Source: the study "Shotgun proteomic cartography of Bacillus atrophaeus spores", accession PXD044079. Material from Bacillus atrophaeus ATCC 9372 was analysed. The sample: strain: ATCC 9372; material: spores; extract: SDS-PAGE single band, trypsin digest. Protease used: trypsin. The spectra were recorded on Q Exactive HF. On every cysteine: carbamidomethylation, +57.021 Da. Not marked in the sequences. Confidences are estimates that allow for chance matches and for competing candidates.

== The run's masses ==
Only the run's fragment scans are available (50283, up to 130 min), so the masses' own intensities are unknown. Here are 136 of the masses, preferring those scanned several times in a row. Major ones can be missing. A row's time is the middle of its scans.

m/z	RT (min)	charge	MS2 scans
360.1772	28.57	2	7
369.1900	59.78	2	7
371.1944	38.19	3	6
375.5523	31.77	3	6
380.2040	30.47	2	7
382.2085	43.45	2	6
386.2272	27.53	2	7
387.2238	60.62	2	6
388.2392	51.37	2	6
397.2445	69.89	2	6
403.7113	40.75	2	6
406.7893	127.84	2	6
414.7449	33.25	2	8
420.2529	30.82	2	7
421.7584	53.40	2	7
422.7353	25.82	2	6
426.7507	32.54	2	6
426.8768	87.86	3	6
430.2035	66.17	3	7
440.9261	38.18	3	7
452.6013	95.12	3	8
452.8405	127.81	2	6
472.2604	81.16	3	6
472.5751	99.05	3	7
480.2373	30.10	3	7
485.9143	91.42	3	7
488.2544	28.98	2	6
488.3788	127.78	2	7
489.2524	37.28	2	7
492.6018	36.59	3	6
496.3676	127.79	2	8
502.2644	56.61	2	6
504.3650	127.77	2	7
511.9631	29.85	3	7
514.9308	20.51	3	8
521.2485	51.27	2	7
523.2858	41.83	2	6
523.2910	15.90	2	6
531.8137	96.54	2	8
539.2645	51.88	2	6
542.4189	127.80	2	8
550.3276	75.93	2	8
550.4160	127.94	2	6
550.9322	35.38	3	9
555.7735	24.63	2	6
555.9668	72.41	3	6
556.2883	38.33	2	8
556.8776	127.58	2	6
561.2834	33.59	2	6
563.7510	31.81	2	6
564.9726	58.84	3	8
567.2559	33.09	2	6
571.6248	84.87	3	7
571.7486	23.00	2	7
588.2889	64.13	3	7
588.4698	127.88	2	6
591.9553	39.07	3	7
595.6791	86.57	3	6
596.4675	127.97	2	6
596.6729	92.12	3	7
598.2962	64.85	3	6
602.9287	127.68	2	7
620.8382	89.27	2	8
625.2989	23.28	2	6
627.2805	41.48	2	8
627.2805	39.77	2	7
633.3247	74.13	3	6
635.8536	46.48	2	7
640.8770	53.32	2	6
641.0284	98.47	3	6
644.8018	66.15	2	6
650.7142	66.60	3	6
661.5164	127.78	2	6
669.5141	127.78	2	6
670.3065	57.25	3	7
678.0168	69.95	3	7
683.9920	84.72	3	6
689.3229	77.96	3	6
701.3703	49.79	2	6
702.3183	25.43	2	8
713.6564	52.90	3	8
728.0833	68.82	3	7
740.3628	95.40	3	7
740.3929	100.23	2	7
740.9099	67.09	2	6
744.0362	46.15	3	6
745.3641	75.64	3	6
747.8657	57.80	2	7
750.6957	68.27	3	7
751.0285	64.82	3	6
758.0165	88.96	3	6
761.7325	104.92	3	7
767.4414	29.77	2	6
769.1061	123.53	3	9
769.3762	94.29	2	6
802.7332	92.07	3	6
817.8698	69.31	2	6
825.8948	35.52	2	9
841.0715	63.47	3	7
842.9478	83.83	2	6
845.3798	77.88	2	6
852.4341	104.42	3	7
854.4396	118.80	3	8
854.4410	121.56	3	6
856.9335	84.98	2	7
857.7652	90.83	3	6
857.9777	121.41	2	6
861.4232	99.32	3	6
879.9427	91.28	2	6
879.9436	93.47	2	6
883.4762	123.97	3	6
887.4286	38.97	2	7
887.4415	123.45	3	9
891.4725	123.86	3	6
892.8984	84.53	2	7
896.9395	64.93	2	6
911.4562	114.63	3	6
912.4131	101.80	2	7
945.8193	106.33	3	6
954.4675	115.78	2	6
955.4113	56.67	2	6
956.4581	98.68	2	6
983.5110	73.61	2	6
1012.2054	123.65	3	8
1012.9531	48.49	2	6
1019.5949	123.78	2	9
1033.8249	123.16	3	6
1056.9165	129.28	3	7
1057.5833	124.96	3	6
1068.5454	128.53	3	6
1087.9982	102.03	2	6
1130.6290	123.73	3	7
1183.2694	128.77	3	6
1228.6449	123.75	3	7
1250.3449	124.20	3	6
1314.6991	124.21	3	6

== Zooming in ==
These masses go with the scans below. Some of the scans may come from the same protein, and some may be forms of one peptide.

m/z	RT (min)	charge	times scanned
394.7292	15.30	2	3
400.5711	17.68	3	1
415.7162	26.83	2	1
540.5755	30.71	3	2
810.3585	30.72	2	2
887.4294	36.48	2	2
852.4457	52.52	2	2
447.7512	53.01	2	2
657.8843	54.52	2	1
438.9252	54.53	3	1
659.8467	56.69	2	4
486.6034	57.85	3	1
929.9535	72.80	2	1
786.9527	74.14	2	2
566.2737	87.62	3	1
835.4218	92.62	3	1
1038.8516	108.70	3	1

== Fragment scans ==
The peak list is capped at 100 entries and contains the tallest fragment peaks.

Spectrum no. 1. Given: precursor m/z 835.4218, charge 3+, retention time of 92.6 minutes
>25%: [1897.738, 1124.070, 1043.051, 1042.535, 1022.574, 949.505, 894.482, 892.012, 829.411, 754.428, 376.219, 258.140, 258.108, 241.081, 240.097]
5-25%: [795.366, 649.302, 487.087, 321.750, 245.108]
Proposed peptide: EQYGEDYLKEQVKYELLTQK, 0.90
Source protein: Foldase protein PrsA (prsA, A0ABM5LUI5)
Peak identities:
b2-H2O	240.10
b2-NH3	241.08
b2	258.11
y2-NH3	258.14
y3	376.22
p-H2O 3+	829.41
y7	894.48
y15 2+	949.51
y8	1022.57
y17 2+	1042.54
y18 2+	1124.07

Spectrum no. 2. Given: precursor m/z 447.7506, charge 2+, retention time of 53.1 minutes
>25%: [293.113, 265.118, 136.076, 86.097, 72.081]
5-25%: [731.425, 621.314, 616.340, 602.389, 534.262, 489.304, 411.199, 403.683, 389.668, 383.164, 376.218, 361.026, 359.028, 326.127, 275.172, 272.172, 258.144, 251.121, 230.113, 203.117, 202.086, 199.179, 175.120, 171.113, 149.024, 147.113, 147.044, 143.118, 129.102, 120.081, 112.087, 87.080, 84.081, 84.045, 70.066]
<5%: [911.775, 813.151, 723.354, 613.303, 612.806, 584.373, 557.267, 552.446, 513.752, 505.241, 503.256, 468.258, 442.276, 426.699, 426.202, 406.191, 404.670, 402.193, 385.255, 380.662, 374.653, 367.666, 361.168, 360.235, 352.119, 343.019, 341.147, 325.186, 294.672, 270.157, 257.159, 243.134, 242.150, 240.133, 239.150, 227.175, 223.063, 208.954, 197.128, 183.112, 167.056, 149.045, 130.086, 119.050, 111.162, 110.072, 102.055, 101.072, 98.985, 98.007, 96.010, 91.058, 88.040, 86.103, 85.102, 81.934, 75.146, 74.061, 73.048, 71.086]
Proposed peptide: YELLTQK, 0.99
Source protein: Foldase protein PrsA (prsA, A0ABM5LUI5)
Peak identities:
imm. T	74.06
imm. E-H2O	84.05
imm. K-NH3	84.08
imm. L/I	86.10
imm. Q	101.07
imm. E	102.06
y1-H2O	129.10
y1-NH3	130.09
imm. Y	136.08
y1	147.11
internal LL-CO	199.18
internal LL	227.18
internal TQ	230.11
internal EL	243.13
y2-H2O	257.16
y2-NH3	258.14
a2	265.12
y2	275.17
b2	293.11
y3	376.22
y4	489.30
y5-H2O	584.37
y5	602.39
y6	731.43

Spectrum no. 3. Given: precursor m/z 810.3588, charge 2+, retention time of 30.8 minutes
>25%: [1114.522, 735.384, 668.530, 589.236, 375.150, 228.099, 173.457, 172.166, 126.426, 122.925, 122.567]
Proposed peptide: TSGEMTDYTTKEEK, 0.60
Source protein: Stress response protein (BATR1942_11935, A0ABM5LZG3), if the peptide is right
Peak identities:
b3-H2O	228.10
b4	375.15
b6-H2O	589.24
y6	735.38
y9	1114.52

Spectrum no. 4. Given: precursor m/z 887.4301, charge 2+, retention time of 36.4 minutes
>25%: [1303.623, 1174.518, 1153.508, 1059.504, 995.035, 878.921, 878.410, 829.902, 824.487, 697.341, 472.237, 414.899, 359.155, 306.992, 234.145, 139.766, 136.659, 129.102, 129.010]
Proposed peptide: DKDLKDTFNTSSSTSK, 0.90
Source protein: Foldase protein PrsA (prsA, A0ABM5LUI5)
Peak identities:
y1-H2O	129.10
y2	234.15
b3	359.16
b4	472.24
y7	697.34
y15 2+	829.90
p-H2O 2+	878.41
p-NH3 2+	878.92
y10	1059.50
y11	1174.52

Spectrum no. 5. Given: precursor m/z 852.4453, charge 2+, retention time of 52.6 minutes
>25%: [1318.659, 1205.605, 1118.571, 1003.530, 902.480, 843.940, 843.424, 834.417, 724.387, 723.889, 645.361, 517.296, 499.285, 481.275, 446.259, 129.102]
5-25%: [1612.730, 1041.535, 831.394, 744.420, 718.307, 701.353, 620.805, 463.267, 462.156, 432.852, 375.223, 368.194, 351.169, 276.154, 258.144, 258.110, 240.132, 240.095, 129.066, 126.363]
Proposed peptide: EQKLSDTSAVQAAVEK, 0.99
Source protein: Foldase protein PrsA (prsA, A0ABM5LUI5)
Peak identities:
y1-H2O	129.10
b2-H2O	240.10
b2	258.11
y2-H2O	258.14
y2	276.15
b3-H2O	368.19
y3	375.22
y4	446.26
b4-H2O	481.28
b4	499.29
y5	517.30
b12-H2O 2+	620.81
y6	645.36
b6	701.35
y14 2+	723.89
y14 2+ isotope	724.39
y7	744.42
p-H2O 2+	843.42
p-NH3 2+	843.94
y9	902.48
y10	1003.53
b10-H2O	1041.54
y11	1118.57
y12	1205.61
y13	1318.66

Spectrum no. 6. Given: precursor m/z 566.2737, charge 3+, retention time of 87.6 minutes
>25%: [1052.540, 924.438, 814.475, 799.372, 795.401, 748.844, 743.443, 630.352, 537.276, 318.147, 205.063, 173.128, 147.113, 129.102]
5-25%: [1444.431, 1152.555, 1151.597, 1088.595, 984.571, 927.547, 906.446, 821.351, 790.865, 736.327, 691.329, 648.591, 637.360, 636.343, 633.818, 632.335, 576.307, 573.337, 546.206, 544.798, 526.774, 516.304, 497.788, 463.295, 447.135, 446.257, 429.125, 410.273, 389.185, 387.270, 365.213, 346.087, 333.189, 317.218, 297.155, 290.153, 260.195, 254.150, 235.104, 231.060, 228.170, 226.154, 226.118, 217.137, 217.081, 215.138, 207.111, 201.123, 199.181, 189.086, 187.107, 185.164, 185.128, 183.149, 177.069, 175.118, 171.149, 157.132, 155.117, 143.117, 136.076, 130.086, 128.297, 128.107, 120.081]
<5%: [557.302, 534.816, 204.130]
Proposed peptide: VTDDDVKEYWEGLK, 0.99
Source protein: Foldase protein PrsA (prsA, A0ABM5LUI5)
Peak identities:
y1-H2O	129.10
y1-NH3	130.09
imm. Y	136.08
y1	147.11
a2	173.13
b2	201.12
y2	260.20
y3	317.22
internal DDD	346.09
y4	446.26
internal TDDD	447.14
y8 2+	526.77
b5	546.21
y9 2+	576.31
y5	632.34
y10 2+	633.82
y11 2+	691.33
y12 2+	748.84
y13-NH3 2+	790.87
y6	795.40
y13 2+	799.37
y7-H2O	906.45
y7	924.44
y8	1052.54
y9	1151.60

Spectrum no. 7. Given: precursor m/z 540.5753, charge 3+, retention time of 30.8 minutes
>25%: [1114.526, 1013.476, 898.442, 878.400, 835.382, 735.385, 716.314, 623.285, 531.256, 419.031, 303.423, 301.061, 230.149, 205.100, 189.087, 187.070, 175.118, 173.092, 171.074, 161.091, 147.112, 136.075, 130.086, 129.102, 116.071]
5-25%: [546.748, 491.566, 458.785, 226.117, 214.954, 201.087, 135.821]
Proposed peptide: TSGEMTDYTTKEEK, 0.99
Source protein: Stress response protein (BATR1942_11935, A0ABM5LZG3)
Peak identities:
y1-H2O	129.10
y1-NH3	130.09
imm. Y	136.08
y1	147.11
a2	161.09
b2-H2O	171.07
internal GE	187.07
b2	189.09
internal TK	230.15
y10 2+	623.29
y12 2+	716.31
y6	735.39
y7	898.44
y8	1013.48
y9	1114.53

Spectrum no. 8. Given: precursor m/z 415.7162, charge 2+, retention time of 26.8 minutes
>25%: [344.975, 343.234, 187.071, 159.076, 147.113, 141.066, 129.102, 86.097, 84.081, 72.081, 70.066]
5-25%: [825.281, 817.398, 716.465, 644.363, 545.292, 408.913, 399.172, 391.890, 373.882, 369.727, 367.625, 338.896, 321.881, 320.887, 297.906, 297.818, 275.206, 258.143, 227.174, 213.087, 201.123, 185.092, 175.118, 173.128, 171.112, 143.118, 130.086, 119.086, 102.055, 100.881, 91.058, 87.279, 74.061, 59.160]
Proposed peptide: GEVSDPVK, 0.99
Source protein: Foldase protein PrsA (prsA, A0ABM5LUI5)
Peak identities:
imm. P	70.07
imm. V	72.08
imm. K-NH3	84.08
imm. E	102.06
y1-H2O	129.10
y1-NH3	130.09
y1	147.11
a2	159.08
b2	187.07
a3	258.14
y3	343.23
y5	545.29
y6	644.36

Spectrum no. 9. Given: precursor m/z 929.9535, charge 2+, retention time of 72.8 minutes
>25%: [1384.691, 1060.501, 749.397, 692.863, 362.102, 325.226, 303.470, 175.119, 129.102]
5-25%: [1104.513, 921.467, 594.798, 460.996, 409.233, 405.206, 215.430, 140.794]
Proposed peptide: DMDIPVKHDEIYVER, 0.90
Source protein: Stress response protein (BATR1942_11935, A0ABM5LZG3)
Peak identities:
y1	175.12
b3	362.10
y9 2+	594.80
y11 2+	692.86
y12 2+	749.40
y8	1060.50

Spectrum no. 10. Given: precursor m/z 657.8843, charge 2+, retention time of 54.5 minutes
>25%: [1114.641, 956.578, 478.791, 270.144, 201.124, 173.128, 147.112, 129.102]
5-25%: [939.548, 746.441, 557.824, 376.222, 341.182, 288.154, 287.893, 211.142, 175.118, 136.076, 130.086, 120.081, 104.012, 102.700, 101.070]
Proposed peptide: SISAPLKLETQK, 0.99
Source protein: Ribose ABC transporter ribose-binding lipoprotein (BATR1942_15885, A0ABM5M1U8)
Peak identities:
imm. Q	101.07
y1-H2O	129.10
y1-NH3	130.09
y1	147.11
a2	173.13
b2	201.12
internal PL	211.14
b3-H2O	270.14
b3	288.15
b4-H2O	341.18
y3	376.22
y8 2+	478.79
y10 2+	557.82
y6	746.44
b9	939.55
y8	956.58
y10	1114.64

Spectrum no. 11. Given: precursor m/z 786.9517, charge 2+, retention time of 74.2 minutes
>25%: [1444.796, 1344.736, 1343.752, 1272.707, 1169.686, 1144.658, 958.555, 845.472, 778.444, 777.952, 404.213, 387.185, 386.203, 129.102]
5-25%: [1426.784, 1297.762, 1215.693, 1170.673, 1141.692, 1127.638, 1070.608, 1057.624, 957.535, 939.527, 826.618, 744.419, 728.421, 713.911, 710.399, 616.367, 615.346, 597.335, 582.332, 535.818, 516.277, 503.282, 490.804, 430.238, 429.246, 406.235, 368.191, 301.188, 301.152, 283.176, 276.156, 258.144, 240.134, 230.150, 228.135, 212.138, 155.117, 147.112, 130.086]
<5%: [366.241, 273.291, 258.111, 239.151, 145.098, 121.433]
Proposed peptide: KTAGASVLTQLVQEK, 0.99
Source protein: Foldase protein PrsA (prsA, A0ABM5LUI5)
Peak identities:
y1-H2O	129.10
y1-NH3	130.09
y1	147.11
b2-H2O	212.14
internal VQ	228.14
b2	230.15
y2-H2O	258.14
y2	276.16
b3-H2O	283.18
internal TAGA	301.15
b3	301.19
y3-H2O	386.20
y3-NH3	387.19
y3	404.21
b9-H2O 2+	406.24
b5	429.25
y4	503.28
b6	516.28
b11 2+	535.82
b7-H2O	597.34
b7	615.35
y5	616.37
b8	728.42
y6	744.42
p-H2O 2+	777.95
p-NH3 2+	778.44
y7	845.47
b10-H2O	939.53
b10	957.54
y8	958.56
y9	1057.62
b11	1070.61
y10-NH3	1127.64
a12	1141.69
y10	1144.66
b12	1169.69
y11	1215.69
y12	1272.71
y13	1343.75
b14	1426.78
y14	1444.80

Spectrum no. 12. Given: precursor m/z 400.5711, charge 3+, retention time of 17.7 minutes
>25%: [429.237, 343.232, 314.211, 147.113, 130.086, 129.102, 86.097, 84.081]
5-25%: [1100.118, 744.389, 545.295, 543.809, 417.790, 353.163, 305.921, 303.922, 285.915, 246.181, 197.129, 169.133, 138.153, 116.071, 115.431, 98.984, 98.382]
Compared with scan 8, this peptide measures about 369.27 Da heavier. Recurring here: scan 8's y1, y3 and y5.
Proposed peptide: LKKGEVSDPVK, 0.99
Source protein: Foldase protein PrsA (prsA, A0ABM5LUI5)
Peak identities:
imm. K-NH3	84.08
imm. L/I	86.10
y1-H2O	129.10
y1-NH3	130.09
y1	147.11
internal PV-CO	169.13
internal PV	197.13
y2	246.18
y3	343.23
b8 2+	429.24
y10 2+	543.81
y5	545.30

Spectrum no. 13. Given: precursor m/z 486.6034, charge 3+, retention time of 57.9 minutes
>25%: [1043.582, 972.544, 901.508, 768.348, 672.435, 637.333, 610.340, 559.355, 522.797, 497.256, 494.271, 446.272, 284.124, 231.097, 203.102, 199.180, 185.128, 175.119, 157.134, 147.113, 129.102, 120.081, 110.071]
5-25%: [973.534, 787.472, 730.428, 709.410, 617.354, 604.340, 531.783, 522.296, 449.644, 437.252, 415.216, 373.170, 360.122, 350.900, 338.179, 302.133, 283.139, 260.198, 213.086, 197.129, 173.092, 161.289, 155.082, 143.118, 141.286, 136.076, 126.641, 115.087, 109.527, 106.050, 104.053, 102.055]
Proposed peptide: LATEAANDILNGKK, 0.99
Source protein: Ribose ABC transporter ribose-binding lipoprotein (BATR1942_15885, A0ABM5M1U8)
Peak identities:
imm. E	102.06
y1-H2O	129.10
y1	147.11
a2	157.13
b2	185.13
internal ATE-H2O	284.12
internal ATE	302.13
internal ATEA	373.17
b4	415.22
y4	446.27
y10 2+	522.30
y10 2+ isotope	522.80
y5	559.36
y12 2+	637.33
y6	672.44
b8-H2O	768.35
y7	787.47
y8	901.51
y9	972.54
y10	1043.58

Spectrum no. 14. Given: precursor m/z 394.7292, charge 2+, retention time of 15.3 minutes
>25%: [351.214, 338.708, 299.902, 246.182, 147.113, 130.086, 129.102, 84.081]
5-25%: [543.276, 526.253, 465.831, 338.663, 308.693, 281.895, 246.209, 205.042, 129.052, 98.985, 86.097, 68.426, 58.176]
Proposed peptide: KADIDVK, 0.90
Source protein: Foldase protein PrsA (prsA, A0ABM5LUI5)
Peak identities:
imm. K-NH3	84.08
imm. L/I	86.10
y1-H2O	129.10
y1-NH3	130.09
y1	147.11
y2	246.18
b5-NH3	526.25
b5	543.28

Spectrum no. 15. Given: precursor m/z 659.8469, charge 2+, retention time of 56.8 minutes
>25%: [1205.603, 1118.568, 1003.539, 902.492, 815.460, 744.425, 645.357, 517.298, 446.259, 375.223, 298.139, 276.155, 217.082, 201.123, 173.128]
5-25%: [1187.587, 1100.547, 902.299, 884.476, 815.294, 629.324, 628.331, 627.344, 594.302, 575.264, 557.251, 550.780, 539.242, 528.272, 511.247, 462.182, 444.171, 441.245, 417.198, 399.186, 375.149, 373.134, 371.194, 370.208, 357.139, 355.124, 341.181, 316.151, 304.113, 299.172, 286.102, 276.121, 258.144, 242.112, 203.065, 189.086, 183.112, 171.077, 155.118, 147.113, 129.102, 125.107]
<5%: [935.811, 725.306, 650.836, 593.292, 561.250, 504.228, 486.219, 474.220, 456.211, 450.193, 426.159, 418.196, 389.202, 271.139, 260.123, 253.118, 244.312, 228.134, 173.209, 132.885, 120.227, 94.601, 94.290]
Against scan 5, the neutral mass is about 385.20 Da lighter. Recurring here: that scan's y4, y5, y6, y7, y9, y10, y11 and y12. Moved by the same mass: scan 5's b6 to 316.15 (b3 here).
Proposed peptide: LSDTSAVQAAVEK, 0.99
Source protein: Foldase protein PrsA (prsA, A0ABM5LUI5)
Peak identities:
y1-H2O	129.10
y1	147.11
internal TS-H2O	171.08
a2	173.13
b2-H2O	183.11
internal TS	189.09
b2	201.12
internal SD	203.07
internal DT	217.08
internal VQ	228.13
internal TSA-H2O	242.11
y2-H2O	258.14
internal TSA	260.12
internal QAA	271.14
y2	276.16
internal SDT-H2O	286.10
b3-H2O	298.14
internal AVQ	299.17
internal SDT	304.11
b3	316.15
internal AVQA	370.21
internal AAVE	371.19
internal DTSA	375.15
y3	375.22
a4	389.20
b4-H2O	399.19
b4	417.20
y4	446.26
b5-H2O	486.22
b5	504.23
y5	517.30
y11-H2O 2+	550.78
b6-H2O	557.25
b6	575.26
y12-H2O 2+	594.30
y6-H2O	627.34
y6-NH3	628.33
y6	645.36
p-H2O 2+	650.84
y7	744.43
y8	815.46
y9-H2O	884.48
y9	902.49
y10	1003.54
y11-H2O	1100.55
y11	1118.57
y12-H2O	1187.59
y12	1205.60

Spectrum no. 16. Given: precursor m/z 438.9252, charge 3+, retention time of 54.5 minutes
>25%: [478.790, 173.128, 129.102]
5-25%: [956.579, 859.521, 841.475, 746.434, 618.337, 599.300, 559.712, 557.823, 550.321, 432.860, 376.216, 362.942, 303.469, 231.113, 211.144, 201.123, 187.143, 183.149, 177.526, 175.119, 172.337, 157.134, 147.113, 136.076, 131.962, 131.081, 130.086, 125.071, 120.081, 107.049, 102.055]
The same neutral mass as scan 10, in a different charge state and at about the same time. Shared peaks include that scan's b2, y1, y3, y6, y8, y8 2+ and y10 2+.
Proposed peptide: SISAPLKLETQK, 0.99
Source protein: Ribose ABC transporter ribose-binding lipoprotein (BATR1942_15885, A0ABM5M1U8)
Peak identities:
imm. E	102.06
y1-H2O	129.10
y1-NH3	130.09
y1	147.11
a2	173.13
internal PL-CO	183.15
b2	201.12
internal PL	211.14
y3	376.22
y8 2+	478.79
y10 2+	557.82
y5	618.34
y6	746.43
y7	859.52
y8	956.58

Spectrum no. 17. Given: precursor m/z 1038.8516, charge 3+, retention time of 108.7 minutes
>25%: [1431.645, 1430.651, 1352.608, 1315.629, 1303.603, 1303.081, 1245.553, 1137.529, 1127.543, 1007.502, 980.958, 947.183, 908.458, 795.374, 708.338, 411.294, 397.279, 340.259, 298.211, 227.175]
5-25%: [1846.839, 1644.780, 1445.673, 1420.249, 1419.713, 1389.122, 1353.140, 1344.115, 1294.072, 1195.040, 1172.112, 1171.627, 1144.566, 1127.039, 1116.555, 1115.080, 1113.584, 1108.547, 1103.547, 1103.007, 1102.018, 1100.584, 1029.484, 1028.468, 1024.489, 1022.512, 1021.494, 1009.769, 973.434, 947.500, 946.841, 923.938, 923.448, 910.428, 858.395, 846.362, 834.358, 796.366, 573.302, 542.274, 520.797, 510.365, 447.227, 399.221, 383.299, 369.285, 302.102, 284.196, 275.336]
Proposed peptide: ILLAVDTDAELDNSTIDNGHVLSGGFSNAR, 0.99
Source protein: Stress response protein (BATR1942_11935, A0ABM5LZG3)
Peak identities:
b2	227.18
internal LAV	284.20
internal LLA	298.21
b3	340.26
a4	383.30
internal LLAV	397.28
internal LAVD	399.22
b4	411.29
y4	447.23
b5	510.37
y7	708.34
y8	795.37
y9	908.46
y18 2+	923.45
y19 2+	980.96
y10	1007.50
y21 2+	1102.02
y11-NH3	1127.54
y22 2+	1137.53
y11	1144.57
y23 2+	1195.04
y24 2+	1245.55
y25-H2O 2+	1294.07
y25 2+	1303.08
y13	1315.63
y26-NH3 2+	1344.12
y26 2+	1352.61
y14	1430.65
y14 isotope	1431.65
y16	1644.78

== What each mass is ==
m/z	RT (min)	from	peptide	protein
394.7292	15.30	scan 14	KADIDVK	prsA
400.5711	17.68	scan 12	LKKGEVSDPVK	prsA
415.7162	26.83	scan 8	GEVSDPVK	prsA
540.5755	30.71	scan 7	TSGEMTDYTTKEEK	Stress response protein (A0ABM5LZG3)
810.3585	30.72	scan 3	TSGEMTDYTTKEEK (uncertain)	Stress response protein (A0ABM5LZG3), if the peptide is right
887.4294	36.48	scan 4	DKDLKDTFNTSSSTSK	prsA
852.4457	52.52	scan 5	EQKLSDTSAVQAAVEK	prsA
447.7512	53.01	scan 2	YELLTQK	prsA
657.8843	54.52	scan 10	SISAPLKLETQK	Ribose ABC transporter ribose-binding lipoprotein (A0ABM5M1U8)
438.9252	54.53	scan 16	SISAPLKLETQK	Ribose ABC transporter ribose-binding lipoprotein (A0ABM5M1U8)
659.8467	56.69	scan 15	LSDTSAVQAAVEK	prsA
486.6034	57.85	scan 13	LATEAANDILNGKK	Ribose ABC transporter ribose-binding lipoprotein (A0ABM5M1U8)
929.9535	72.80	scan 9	DMDIPVKHDEIYVER	Stress response protein (A0ABM5LZG3)
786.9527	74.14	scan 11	KTAGASVLTQLVQEK	prsA
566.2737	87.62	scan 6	VTDDDVKEYWEGLK	prsA
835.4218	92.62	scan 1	EQYGEDYLKEQVKYELLTQK	prsA
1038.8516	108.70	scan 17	ILLAVDTDAELDNSTIDNGHVLSGGFSNAR	Stress response protein (A0ABM5LZG3)

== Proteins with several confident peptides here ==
- Scans 1, 2, 4, 5, 6, 8, 11, 12, 14 and 15: 10 peptides of Foldase protein PrsA (prsA, A0ABM5LUI5). These scans cover residues 47-61, 94-113, 121-134, 203-213, 243-258 and 262-284 of its 284 residues.
- Scans 7, 9 and 17: 3 peptides of Stress response protein (BATR1942_11935, A0ABM5LZG3). These scans cover residues 108-151 and 184-198 of its 281 residues. Scan 3 may belong here too.
- Scans 10, 13 and 16: 2 peptides of Ribose ABC transporter ribose-binding lipoprotein (BATR1942_15885, A0ABM5M1U8). These scans cover residues 277-290 and 294-305 of its 305 residues.